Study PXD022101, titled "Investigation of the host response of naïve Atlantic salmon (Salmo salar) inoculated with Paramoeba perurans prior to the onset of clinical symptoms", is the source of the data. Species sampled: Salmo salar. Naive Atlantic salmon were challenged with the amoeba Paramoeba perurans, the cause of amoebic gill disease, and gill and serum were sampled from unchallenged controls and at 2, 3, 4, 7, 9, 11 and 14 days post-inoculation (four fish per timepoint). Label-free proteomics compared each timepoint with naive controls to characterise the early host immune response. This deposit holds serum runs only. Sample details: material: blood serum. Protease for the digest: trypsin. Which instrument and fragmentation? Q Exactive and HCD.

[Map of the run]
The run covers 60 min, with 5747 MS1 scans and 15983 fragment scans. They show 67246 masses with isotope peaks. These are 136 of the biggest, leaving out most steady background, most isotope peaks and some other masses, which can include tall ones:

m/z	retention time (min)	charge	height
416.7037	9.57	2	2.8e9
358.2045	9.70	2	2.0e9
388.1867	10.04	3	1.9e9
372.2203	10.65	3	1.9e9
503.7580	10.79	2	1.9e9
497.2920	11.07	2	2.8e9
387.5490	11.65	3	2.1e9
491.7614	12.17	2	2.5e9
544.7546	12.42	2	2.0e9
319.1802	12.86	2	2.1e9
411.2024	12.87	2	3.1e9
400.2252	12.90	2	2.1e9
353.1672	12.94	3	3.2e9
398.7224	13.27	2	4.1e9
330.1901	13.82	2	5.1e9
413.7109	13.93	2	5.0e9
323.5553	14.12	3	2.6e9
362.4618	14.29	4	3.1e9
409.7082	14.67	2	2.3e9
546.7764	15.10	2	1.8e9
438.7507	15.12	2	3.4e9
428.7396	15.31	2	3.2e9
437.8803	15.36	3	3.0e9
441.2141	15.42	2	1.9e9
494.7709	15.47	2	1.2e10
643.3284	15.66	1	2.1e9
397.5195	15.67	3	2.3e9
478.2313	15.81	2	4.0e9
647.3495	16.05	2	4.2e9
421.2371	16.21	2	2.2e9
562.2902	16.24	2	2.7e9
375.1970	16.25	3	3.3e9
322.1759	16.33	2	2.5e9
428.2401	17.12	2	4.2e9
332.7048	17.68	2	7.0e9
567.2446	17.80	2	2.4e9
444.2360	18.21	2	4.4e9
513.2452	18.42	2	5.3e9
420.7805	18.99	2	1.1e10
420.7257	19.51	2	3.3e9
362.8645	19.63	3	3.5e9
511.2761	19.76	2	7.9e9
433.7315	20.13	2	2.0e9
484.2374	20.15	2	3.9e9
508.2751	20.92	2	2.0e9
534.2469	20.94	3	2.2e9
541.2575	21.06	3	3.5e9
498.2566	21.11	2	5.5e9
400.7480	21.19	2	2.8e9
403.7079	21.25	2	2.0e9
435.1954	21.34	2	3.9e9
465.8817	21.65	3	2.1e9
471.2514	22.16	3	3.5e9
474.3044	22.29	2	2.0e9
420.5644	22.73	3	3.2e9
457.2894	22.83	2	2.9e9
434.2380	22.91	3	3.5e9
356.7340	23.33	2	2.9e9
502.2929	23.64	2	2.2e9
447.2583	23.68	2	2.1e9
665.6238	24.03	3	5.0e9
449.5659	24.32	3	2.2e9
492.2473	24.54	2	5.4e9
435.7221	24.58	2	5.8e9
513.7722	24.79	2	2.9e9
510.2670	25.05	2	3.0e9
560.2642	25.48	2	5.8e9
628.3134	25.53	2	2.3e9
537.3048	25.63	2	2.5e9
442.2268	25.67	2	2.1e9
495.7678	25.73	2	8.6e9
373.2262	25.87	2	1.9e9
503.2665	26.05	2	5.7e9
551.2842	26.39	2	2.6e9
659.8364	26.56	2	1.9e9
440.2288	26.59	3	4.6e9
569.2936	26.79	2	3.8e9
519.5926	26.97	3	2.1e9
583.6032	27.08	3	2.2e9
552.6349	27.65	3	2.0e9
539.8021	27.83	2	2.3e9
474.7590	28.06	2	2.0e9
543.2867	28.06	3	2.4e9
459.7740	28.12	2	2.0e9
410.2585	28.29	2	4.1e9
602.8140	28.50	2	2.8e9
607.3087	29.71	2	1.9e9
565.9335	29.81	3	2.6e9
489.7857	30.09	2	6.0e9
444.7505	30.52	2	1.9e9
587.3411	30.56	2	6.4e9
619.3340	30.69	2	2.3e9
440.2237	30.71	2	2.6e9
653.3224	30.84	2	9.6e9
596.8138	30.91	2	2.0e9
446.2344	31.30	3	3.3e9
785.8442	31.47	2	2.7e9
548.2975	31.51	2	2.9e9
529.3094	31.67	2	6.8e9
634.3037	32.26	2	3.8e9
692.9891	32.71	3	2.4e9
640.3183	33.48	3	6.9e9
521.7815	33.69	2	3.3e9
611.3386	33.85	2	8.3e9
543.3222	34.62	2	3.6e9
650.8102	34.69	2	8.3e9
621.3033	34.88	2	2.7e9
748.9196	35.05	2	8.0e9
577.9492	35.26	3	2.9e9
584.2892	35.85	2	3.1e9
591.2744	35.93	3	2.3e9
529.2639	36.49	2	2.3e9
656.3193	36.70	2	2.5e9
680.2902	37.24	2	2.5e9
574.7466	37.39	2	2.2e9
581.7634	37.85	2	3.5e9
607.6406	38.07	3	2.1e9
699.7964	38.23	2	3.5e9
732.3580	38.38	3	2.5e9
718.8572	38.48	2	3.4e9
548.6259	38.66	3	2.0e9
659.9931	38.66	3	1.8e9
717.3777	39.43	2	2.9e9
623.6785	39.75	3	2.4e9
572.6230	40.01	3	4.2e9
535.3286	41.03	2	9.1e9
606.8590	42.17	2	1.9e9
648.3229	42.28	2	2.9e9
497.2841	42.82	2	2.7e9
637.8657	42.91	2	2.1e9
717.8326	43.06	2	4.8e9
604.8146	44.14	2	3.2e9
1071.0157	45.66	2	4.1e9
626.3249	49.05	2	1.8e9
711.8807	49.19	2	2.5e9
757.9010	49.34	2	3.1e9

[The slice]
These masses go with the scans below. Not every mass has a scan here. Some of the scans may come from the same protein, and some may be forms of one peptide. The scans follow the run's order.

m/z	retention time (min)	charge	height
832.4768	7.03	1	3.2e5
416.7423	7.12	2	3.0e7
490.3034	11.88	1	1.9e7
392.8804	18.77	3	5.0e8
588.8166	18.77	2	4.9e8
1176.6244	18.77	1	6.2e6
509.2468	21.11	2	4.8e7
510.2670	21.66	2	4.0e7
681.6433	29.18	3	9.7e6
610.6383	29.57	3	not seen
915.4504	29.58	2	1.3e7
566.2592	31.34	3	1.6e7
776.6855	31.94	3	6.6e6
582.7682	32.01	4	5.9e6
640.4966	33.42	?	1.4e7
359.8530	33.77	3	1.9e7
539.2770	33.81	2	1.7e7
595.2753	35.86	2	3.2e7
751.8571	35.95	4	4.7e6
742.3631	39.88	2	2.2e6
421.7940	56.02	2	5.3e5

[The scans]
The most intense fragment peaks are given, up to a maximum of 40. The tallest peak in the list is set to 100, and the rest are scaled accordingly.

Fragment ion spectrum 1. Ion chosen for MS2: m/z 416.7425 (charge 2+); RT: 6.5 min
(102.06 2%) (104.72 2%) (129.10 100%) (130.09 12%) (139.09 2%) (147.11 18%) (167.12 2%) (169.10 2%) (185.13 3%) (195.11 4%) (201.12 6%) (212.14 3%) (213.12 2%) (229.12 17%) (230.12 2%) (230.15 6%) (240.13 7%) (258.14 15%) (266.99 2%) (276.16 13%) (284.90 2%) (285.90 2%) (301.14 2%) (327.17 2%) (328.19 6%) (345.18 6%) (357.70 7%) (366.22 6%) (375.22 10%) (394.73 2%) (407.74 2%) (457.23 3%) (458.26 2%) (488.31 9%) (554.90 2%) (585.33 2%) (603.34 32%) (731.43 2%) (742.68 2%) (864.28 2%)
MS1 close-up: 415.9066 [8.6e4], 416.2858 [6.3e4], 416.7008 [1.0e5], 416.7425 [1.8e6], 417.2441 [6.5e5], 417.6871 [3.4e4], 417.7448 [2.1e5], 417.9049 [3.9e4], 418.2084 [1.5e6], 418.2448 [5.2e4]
Assignments: 147.11: y1, 276.16: y2, 375.22: y3, 488.31: y4, 603.34: y5, 731.43: y6, 366.22: y6²⁺, 230.15: b2, 345.18: b3, 458.26: b4, 129.10: y1-H2O, 130.09: y1-NH3, 258.14: y2-H2O, 585.33: y5-H2O, 357.70: y6-NH3²⁺, 212.14: b2-H2O, 213.12: b2-NH3, 327.17: b3-H2O, 407.74: p-H2O²⁺, 201.12: DI-CO internal, 229.12: DI internal, 328.19: DIV internal, 457.23: DIVE internal, 102.06: imm E
Possible sequences: {"TKDIVEK": "high"}

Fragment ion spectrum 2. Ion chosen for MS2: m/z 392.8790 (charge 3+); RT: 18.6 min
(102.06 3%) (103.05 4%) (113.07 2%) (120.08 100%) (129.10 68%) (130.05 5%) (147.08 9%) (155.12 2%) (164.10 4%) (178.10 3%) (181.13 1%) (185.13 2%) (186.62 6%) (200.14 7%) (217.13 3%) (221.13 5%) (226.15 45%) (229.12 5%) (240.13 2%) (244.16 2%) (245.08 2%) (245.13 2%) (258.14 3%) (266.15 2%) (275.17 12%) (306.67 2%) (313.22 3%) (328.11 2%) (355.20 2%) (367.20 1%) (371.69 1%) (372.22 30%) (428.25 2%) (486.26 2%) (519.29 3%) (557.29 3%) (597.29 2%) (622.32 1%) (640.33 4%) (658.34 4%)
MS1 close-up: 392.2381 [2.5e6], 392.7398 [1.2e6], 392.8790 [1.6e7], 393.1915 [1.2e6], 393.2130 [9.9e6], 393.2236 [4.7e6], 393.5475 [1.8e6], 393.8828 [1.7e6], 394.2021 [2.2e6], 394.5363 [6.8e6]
Assignments: 147.08: y1, 275.17: y2, 372.22: y3, 186.62: y3²⁺, 519.29: y4, 200.14: b2, 313.22: b3, 428.25: b4, 557.29: b5, 658.34: b6, 130.05: y1-NH3, 258.14: y2-NH3, 355.20: y3-NH3, 178.10: y3-NH3²⁺, 640.33: b6-H2O, 217.13: FP-CO internal, 226.15: PK internal, 229.12: ID internal, 245.08: DE internal, 245.13: FP internal, 486.26: KIDE internal, 102.06: imm E, 120.08: imm F
Possible sequences: {"AKIDETFPKQ": "high"}

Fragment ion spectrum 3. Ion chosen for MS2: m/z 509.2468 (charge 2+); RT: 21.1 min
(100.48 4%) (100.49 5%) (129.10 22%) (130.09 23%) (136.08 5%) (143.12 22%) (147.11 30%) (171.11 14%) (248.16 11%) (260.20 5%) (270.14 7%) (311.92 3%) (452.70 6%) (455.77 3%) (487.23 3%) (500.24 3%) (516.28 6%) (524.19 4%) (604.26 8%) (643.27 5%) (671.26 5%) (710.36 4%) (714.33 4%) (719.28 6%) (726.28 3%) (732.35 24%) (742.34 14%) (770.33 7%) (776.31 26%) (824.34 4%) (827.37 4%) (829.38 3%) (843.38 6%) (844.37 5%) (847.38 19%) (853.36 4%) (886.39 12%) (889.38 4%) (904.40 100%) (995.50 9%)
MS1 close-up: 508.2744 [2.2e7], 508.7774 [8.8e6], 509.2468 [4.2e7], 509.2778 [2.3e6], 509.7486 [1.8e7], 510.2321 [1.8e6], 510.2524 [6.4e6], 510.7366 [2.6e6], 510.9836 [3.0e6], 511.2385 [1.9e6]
Assignments: 147.11: y1, 248.16: y2, 732.35: y6, 847.38: y7, 904.40: y8, 452.70: y8²⁺, 171.11: b2, 524.19: b5, 671.26: b6, 770.33: b7, 129.10: y1-H2O, 130.09: y1-NH3, 714.33: y6-H2O, 829.38: y7-H2O, 886.39: y8-H2O, 853.36: b8-H2O, 143.12: a2, 643.27: a6, 742.34: a7, 500.24: p-H2O²⁺
Possible sequences: {"IGDSEFVTK and a sodium ion in place of a proton (+21.982 Da), position not fixed by the fragments": "fairly high"}

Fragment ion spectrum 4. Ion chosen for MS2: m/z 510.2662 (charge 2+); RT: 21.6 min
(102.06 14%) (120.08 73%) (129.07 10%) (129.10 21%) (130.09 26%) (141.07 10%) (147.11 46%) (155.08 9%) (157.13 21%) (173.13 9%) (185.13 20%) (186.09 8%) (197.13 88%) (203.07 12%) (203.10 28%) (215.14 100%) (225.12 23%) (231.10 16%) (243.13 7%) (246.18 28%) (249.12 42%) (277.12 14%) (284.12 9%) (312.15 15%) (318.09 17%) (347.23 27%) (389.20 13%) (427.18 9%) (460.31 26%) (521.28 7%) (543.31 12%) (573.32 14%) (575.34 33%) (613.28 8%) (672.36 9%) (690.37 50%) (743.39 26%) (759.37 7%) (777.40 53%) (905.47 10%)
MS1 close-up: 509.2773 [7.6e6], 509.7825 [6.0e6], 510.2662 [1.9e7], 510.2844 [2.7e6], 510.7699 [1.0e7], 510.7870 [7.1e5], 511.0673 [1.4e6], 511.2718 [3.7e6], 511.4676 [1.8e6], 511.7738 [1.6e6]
Assignments: 147.11: y1, 246.18: y2, 347.23: y3, 460.31: y4, 575.34: y5, 690.37: y6, 777.40: y7, 389.20: y7²⁺, 243.13: b2, 129.10: y1-H2O, 130.09: y1-NH3, 225.12: b2-H2O, 312.15: b3-H2O, 427.18: b4-H2O, 102.06: a1, 215.14: a2, 203.07: SD internal, 318.09: SDD internal
Possible sequences: {"ELSDDLTVK": "high"}

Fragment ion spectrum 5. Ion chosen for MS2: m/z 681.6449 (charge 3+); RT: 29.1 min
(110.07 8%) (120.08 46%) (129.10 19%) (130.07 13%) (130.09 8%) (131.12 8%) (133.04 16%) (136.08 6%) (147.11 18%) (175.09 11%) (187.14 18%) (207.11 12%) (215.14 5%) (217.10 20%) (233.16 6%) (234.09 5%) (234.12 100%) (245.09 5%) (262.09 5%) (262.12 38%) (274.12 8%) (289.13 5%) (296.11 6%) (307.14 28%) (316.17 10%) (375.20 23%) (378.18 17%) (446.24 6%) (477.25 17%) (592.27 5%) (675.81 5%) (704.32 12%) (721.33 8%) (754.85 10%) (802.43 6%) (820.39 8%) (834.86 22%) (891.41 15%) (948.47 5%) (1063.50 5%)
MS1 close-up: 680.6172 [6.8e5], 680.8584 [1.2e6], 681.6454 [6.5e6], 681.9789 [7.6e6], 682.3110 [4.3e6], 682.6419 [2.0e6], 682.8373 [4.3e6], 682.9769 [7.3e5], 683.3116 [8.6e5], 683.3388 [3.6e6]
Assignments: 147.11: y1, 307.14: y2, 378.18: y3, 477.25: y4, 592.27: y5, 820.39: y7, 948.47: y8, 1063.50: y9, 675.81: y12²⁺, 704.32: y13²⁺, 754.85: y14²⁺, 834.86: y15²⁺, 891.41: y16²⁺, 262.12: b2, 375.20: b3, 129.10: y1-H2O, 130.09: y1-NH3, 289.13: y2-H2O, 245.09: b2-NH3, 234.12: a2, 234.09: C[+57.0215]T-CO internal, 262.09: C[+57.0215]T internal, 274.12: LC[+57.0215] internal, 120.08: imm F, 133.04: imm C(cam)
Possible sequences: {"NFLC[+57.0215]TGGTEDKVEDVAC[+57.0215]K": "high"}

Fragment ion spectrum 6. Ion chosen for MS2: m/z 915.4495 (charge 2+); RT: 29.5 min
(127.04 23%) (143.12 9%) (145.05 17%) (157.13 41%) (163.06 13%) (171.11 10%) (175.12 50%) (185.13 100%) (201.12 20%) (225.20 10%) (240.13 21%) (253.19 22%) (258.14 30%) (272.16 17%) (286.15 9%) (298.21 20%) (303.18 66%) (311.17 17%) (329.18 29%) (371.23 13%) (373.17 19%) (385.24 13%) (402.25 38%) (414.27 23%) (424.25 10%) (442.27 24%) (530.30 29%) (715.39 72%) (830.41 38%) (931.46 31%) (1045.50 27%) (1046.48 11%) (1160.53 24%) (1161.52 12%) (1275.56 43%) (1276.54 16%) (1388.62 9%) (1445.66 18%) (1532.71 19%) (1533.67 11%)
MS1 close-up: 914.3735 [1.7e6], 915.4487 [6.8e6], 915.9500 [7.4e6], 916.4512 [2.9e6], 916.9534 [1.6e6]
Assignments: 175.12: y1, 303.18: y2, 402.25: y3, 530.30: y4, 715.39: y6, 830.41: y7, 931.46: y8, 1045.50: y9, 1160.53: y10, 1275.56: y11, 1445.66: y13, 1532.71: y14, 185.13: b2, 298.21: b3, 385.24: b4, 442.27: b5, 286.15: y2-NH3, 424.25: b5-H2O, 157.13: a2, 414.27: a5, 143.12: GL-CO internal, 171.11: GL internal, 201.12: IS internal, 240.13: ISG-H2O internal, 258.14: ISG internal, 272.16: AIS internal, 329.18: AISG internal, 371.23: ISGL internal, 373.17: SGLD internal
Possible sequences: {"LAISGLDDNTDGQQVQR": "high"}

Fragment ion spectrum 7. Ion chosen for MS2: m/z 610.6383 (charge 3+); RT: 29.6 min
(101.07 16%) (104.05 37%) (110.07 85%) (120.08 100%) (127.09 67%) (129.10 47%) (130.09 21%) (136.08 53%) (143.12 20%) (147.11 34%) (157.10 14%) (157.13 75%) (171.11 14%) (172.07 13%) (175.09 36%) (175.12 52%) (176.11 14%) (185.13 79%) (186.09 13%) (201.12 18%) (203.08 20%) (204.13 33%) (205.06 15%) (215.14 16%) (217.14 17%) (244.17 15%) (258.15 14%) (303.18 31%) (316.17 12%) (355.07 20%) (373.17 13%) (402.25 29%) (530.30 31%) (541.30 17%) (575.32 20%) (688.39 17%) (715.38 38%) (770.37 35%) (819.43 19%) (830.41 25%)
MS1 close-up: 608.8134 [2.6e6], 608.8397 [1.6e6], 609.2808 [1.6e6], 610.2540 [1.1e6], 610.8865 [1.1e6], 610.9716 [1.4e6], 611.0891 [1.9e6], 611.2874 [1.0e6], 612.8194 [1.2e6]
The same neutral mass as scan 6, in a different charge state and at about the same time. Shared peaks include that scan's b2, y1, y2, y3, y4, y6 and y7.
Assignments: 175.12: y1, 303.18: y2, 402.25: y3, 530.30: y4, 715.38: y6, 830.41: y7, 185.13: b2, 157.13: a2, 258.15: ISG internal, 373.17: SGLD internal, 101.07: imm Q
Possible sequences: {"LAISGLDDNTDGQQVQR": "fairly high"}

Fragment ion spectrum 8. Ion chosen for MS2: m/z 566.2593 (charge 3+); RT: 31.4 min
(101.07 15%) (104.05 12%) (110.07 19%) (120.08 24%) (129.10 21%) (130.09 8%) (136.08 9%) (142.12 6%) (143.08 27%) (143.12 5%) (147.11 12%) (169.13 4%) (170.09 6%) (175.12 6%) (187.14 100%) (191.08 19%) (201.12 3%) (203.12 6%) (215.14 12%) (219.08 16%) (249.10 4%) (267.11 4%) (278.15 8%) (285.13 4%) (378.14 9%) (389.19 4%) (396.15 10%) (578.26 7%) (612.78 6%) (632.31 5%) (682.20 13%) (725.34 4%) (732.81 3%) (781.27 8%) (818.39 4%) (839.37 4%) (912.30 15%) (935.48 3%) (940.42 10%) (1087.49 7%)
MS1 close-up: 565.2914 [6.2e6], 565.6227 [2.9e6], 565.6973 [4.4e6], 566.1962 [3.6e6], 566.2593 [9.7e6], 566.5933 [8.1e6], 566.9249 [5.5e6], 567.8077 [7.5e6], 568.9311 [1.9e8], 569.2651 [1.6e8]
Assignments: 147.11: y1, 278.15: y2, 578.26: y5, 725.34: y6, 839.37: y7, 940.42: y8, 1087.49: y9, 612.78: y10²⁺, 215.14: b2, 129.10: y1-H2O, 130.09: y1-NH3, 389.19: y3-NH3, 732.81: y12-H2O²⁺, 187.14: a2, 249.10: EH-H2O internal, 267.11: EH internal, 285.13: HF internal, 378.14: EEH-H2O internal, 396.15: EEH internal, 101.07: imm Q, 104.05: imm M, 110.07: imm H, 120.08: imm F
Possible sequences: {"TIEEHFTNFGN[+0.9840]QMK": "medium", "TIEEHFTNFGNQ[+0.9840]MK": "very low"}

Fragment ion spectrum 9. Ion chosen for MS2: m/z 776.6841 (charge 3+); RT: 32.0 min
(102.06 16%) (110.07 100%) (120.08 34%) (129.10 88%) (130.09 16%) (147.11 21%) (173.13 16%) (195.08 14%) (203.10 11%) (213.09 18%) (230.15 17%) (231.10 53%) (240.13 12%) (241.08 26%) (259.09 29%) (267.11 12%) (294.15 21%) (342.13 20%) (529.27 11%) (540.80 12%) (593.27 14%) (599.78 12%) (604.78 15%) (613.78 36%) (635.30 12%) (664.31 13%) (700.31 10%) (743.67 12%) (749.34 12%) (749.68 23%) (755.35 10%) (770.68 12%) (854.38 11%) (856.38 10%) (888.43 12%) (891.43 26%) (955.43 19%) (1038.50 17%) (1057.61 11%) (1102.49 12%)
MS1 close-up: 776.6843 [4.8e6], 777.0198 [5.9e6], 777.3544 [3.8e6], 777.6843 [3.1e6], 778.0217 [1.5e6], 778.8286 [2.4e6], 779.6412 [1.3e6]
Assignments: 147.11: y1, 294.15: y2, 593.27: y5, 854.38: y7, 955.43: y8, 1102.49: y9, 856.38: y14²⁺, 259.09: b2, 613.78: b10²⁺, 129.10: y1-H2O, 130.09: y1-NH3, 230.15: y2-CH4SO, 529.27: y5-CH4SO, 891.43: y8-CH4SO, 1038.50: y9-CH4SO, 241.08: b2-H2O, 342.13: b3-H2O, 700.31: b6-H2O, 604.78: b10-H2O²⁺, 102.06: a1, 231.10: a2, 755.35: p-CH4SO³⁺, 770.68: p-H2O³⁺, 267.11: EH internal, 110.07: imm H, 120.08: imm F
Possible sequences: {"EETEKTIEEHFTNFGNQM[+15.9949]K": "fairly high"}

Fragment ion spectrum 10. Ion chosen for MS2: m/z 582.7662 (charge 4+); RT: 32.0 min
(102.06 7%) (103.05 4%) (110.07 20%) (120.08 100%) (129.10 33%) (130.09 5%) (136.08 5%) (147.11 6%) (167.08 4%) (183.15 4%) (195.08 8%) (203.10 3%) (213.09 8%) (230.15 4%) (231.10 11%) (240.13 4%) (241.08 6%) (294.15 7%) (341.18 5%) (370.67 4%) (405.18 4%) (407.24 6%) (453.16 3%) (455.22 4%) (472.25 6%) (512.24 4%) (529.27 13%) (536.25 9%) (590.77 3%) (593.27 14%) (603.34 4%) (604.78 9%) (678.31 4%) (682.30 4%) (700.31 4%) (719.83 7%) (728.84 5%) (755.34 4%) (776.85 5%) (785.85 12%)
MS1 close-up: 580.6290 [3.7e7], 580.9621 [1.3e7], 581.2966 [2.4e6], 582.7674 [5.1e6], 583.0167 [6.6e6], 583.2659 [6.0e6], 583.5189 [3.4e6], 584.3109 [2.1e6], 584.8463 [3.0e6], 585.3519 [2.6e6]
The same neutral mass as scan 9, at another charge and at about the same time. Shared peaks include that scan's y1, y2 and y5.
Assignments: 147.11: y1, 294.15: y2, 536.25: y4, 593.27: y5, 370.67: y6²⁺, 129.10: y1-H2O, 130.09: y1-NH3, 230.15: y2-CH4SO, 405.18: y3-NH3, 472.25: y4-CH4SO, 529.27: y5-CH4SO, 241.08: b2-H2O, 700.31: b6-H2O, 604.78: b10-H2O²⁺, 678.31: b11-H2O²⁺, 785.85: b13-H2O²⁺, 102.06: a1, 231.10: a2, 110.07: imm H, 120.08: imm F
Possible sequences: {"EETEKTIEEHFTNFGNQM[+15.9949]K": "fairly high"}

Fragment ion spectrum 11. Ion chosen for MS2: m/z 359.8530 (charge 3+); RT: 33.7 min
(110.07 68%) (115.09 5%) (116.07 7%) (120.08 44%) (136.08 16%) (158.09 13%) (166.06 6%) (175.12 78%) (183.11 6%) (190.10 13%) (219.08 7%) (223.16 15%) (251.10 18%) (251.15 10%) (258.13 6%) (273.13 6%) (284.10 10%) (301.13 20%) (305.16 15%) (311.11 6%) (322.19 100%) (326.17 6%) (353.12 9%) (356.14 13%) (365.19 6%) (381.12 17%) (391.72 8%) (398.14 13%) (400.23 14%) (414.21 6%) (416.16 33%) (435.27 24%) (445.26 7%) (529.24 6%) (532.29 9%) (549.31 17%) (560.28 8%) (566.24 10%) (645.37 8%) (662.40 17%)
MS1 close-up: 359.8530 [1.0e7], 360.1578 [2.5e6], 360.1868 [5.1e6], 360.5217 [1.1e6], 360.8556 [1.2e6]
Assignments: 175.12: y1, 322.19: y2, 435.27: y3, 549.31: y4, 662.40: y5, 400.23: y6²⁺, 416.16: b3, 529.24: b4, 158.09: y1-NH3, 305.16: y2-NH3, 532.29: y4-NH3, 645.37: y5-NH3, 391.72: y6-NH3²⁺, 398.14: b3-H2O, 251.10: a2, 223.16: HI-CO internal, 251.15: HI internal, 273.13: YH-CO internal, 301.13: YH internal, 365.19: HIN internal, 414.21: YHI internal, 110.07: imm H, 120.08: imm F, 136.08: imm Y
Possible sequences: {"DYHINLFR": "high"}

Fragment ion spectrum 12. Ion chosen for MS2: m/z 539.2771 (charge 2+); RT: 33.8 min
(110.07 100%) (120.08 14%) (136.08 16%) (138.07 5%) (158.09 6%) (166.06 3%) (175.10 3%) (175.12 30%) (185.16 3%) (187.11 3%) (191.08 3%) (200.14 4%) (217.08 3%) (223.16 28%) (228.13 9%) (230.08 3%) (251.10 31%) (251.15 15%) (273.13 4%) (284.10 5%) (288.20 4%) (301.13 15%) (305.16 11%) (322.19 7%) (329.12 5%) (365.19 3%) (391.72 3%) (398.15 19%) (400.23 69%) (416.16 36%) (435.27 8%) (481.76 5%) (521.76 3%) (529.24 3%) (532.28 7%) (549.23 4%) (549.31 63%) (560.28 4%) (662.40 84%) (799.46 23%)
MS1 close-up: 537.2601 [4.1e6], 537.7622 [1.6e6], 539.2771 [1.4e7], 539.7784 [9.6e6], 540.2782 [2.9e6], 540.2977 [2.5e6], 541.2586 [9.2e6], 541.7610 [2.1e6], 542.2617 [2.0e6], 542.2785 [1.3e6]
The same neutral mass as scan 11, at another charge and at about the same time. Shared peaks include that scan's b3, b4, y1, y2, y3, y4, y5 and y6²⁺.
Assignments: 175.12: y1, 322.19: y2, 435.27: y3, 549.31: y4, 662.40: y5, 799.46: y6, 400.23: y6²⁺, 481.76: y7²⁺, 416.16: b3, 529.24: b4, 158.09: y1-NH3, 305.16: y2-NH3, 532.28: y4-NH3, 391.72: y6-NH3²⁺, 398.15: b3-H2O, 251.10: a2, 200.14: IN-CO internal, 223.16: HI-CO internal, 228.13: IN internal, 251.15: HI internal, 273.13: YH-CO internal, 301.13: YH internal, 365.19: HIN internal, 110.07: imm H, 120.08: imm F, 136.08: imm Y
Possible sequences: {"DYHINLFR": "high"}

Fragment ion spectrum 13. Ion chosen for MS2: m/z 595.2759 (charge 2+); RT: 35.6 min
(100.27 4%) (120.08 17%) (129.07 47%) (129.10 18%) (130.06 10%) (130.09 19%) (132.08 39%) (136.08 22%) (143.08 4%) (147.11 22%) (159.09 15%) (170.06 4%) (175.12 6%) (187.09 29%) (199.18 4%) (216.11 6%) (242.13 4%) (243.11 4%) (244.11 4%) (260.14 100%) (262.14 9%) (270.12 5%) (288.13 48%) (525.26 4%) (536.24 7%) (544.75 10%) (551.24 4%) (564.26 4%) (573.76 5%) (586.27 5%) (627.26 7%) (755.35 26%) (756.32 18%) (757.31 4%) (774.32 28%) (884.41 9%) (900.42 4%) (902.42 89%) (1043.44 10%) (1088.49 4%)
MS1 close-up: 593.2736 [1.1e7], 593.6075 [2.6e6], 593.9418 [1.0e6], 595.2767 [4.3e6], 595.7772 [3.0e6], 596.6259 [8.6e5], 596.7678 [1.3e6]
Assignments: 147.11: y1, 262.14: y2, 755.35: y6, 902.42: y7, 1088.49: y8, 544.75: y8²⁺, 288.13: b2, 1043.44: b8, 129.10: y1-H2O, 130.09: y1-NH3, 884.41: y7-H2O, 270.12: b2-H2O, 260.14: a2, 586.27: p-H2O²⁺, 120.08: imm F, 159.09: imm W
Possible sequences: {"TWFTEQLDK, carrying a sodium ion in place of a proton (+21.982 Da) at an undetermined site": "fairly high"}

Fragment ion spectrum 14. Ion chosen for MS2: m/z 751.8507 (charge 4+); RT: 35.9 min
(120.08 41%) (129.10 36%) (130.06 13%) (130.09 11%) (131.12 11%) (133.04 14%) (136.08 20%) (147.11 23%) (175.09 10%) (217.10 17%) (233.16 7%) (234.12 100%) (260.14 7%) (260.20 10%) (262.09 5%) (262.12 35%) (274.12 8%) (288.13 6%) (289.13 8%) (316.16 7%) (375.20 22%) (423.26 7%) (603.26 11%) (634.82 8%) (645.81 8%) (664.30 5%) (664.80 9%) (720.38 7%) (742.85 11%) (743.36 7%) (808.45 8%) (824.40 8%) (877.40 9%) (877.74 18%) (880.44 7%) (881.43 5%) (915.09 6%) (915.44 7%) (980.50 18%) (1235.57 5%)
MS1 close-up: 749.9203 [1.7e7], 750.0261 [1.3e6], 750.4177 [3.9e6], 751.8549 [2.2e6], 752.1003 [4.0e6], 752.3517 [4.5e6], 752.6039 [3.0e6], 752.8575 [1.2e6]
Compared with scan 5, this peptide measures about 961.46 Da heavier. The peaks in common include scan 5's b2, b3 and y1.
Assignments: 147.11: y1, 260.20: y2, 423.26: y3, 808.45: y8, 980.50: y10, 634.82: y12²⁺, 877.40: y25³⁺, 915.09: y26³⁺, 262.12: b2, 375.20: b3, 129.10: y1-H2O, 130.09: y1-NH3, 603.26: b11-H2O²⁺, 234.12: a2, 262.09: C[+57.0215]T internal, 274.12: LC[+57.0215] internal, 289.13: C[+57.0215]K internal, 120.08: imm F, 133.04: imm C(cam), 136.08: imm Y, 877.74: y25³⁺ iso1
Possible sequences: {"NFLC[+57.0215]TGGTEDKVEDVAC[+57.0215]KGDSGGALYLK": "fairly high"}

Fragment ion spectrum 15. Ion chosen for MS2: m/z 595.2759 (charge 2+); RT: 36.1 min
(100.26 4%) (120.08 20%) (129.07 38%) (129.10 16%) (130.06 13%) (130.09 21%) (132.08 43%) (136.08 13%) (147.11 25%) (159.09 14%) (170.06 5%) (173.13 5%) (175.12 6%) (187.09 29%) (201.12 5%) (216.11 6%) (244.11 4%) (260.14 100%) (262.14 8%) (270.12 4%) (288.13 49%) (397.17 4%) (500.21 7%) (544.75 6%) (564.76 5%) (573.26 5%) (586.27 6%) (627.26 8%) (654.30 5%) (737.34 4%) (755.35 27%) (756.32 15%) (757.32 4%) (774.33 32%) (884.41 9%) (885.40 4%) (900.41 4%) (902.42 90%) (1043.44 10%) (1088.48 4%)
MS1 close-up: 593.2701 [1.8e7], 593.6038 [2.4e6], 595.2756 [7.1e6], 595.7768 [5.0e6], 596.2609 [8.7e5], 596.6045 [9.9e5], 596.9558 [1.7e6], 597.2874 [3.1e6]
The same precursor as scan 13. A modification may sit on another residue here, which would move the fragments between the two sites. The peaks in common include scan 13's b2, b8, y1, y6, y7 and y8²⁺.
Assignments: 147.11: y1, 654.30: y5, 755.35: y6, 902.42: y7, 544.75: y8²⁺, 288.13: b2, 1043.44: b8, 129.10: y1-H2O, 130.09: y1-NH3, 737.34: y6-H2O, 884.41: y7-H2O, 885.40: y7-NH3, 270.12: b2-H2O, 260.14: a2, 586.27: p-H2O²⁺, 120.08: imm F, 159.09: imm W
Possible sequences: {"TWFTEQLDK and a sodium ion in place of a proton (+21.982 Da), position not fixed by the fragments": "fairly high"}

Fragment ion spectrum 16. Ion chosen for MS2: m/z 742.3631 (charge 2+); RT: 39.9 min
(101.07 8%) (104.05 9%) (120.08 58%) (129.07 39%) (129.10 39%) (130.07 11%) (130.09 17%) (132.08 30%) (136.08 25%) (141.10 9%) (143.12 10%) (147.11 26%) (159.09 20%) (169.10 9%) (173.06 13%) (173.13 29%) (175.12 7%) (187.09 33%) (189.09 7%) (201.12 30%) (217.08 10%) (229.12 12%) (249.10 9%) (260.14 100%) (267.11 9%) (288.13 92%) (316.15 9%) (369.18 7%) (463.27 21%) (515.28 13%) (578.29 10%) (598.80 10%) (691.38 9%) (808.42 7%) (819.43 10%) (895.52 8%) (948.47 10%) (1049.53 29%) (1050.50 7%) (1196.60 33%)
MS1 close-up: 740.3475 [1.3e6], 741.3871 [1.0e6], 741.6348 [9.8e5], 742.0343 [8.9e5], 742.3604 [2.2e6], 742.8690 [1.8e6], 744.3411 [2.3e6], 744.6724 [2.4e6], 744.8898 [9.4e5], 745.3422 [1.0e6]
Against scan 13, this peptide measures about 294.17 Da heavier. The peaks in common include scan 13's b2 and y1. Moved by the same mass: that scan's y6 to 1049.53 (y8 here), y7 to 1196.60 (y9 here).
Assignments: 147.11: y1, 463.27: y3, 578.29: y4, 691.38: y5, 948.47: y7, 1049.53: y8, 1196.60: y9, 598.80: y9²⁺, 288.13: b2, 129.10: y1-H2O, 130.09: y1-NH3, 260.14: a2, 201.12: LD-CO internal, 229.12: LD internal, 101.07: imm Q, 104.05: imm M, 120.08: imm F, 159.09: imm W
Possible sequences: {"TWFTEQLDK[+57.0215]MK": "medium"}

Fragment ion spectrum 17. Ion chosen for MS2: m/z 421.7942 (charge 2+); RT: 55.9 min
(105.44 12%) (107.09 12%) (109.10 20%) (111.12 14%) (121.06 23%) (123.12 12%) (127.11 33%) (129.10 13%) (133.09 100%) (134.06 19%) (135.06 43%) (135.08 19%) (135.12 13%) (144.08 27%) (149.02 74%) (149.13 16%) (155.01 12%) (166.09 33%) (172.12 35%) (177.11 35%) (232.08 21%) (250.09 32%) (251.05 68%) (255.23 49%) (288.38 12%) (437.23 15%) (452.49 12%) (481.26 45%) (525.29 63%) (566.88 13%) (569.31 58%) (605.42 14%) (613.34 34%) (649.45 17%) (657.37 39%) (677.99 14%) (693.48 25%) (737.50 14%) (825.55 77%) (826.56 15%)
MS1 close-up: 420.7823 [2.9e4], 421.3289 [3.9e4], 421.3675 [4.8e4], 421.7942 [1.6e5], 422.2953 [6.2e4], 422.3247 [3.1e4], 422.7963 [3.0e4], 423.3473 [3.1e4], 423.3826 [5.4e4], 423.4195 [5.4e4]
Assignments: no assignments
Possible sequences: unassigned

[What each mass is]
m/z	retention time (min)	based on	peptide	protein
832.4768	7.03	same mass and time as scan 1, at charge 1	TKDIVEK	apoc1
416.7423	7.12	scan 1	TKDIVEK	apoc1
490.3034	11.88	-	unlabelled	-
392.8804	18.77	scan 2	AKIDETFPKQ	apoc1
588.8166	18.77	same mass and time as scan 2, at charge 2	AKIDETFPKQ	apoc1
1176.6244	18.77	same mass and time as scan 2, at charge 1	AKIDETFPKQ	apoc1
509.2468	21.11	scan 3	IGDSEFVTK + a sodium ion in place of a proton (+21.982 Da) (site open)	apoc1
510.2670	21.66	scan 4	ELSDDLTVK	apoc1
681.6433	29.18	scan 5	NFLC[+57.0215]TGGTEDKVEDVAC[+57.0215]K	C3/C5 convertase (A0A1S3LZP4)
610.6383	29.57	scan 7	LAISGLDDNTDGQQVQR	C3/C5 convertase (A0A1S3LZP4)
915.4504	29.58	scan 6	LAISGLDDNTDGQQVQR	C3/C5 convertase (A0A1S3LZP4)
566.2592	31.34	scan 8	TIEEHFTNFGN[+0.9840]QMK (site uncertain)	apoc1
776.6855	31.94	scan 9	EETEKTIEEHFTNFGNQM[+15.9949]K	apoc1
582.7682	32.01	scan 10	EETEKTIEEHFTNFGNQM[+15.9949]K	apoc1
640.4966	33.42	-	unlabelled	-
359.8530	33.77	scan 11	DYHINLFR	C3/C5 convertase (A0A1S3LZP4)
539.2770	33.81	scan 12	DYHINLFR	C3/C5 convertase (A0A1S3LZP4)
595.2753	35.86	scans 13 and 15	TWFTEQLDK + a sodium ion in place of a proton (+21.982 Da) (site open)	apoc1
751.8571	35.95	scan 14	NFLC[+57.0215]TGGTEDKVEDVAC[+57.0215]KGDSGGALYLK	C3/C5 convertase (A0A1S3LZP4)
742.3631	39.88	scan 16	TWFTEQLDK[+57.0215]MK (uncertain)	apoc1, if the peptide is right
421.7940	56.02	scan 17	unlabelled	-

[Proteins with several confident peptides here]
- Scans 1, 2, 3, 4, 8, 9, 10, 13 and 15: 7 peptides of Apolipoprotein C-I (apoc1, A0A1S3N6L4). These scans cover residues 21-64, 67-75 and 78-87 of its 87 residues. Scan 16 may belong here too.
- Scans 5, 6, 7, 11, 12 and 14: 4 peptides of C3/C5 convertase (LOC106569366, A0A1S3LZP4). These scans cover residues 230-246, 659-686 and 721-728 of its 753 residues.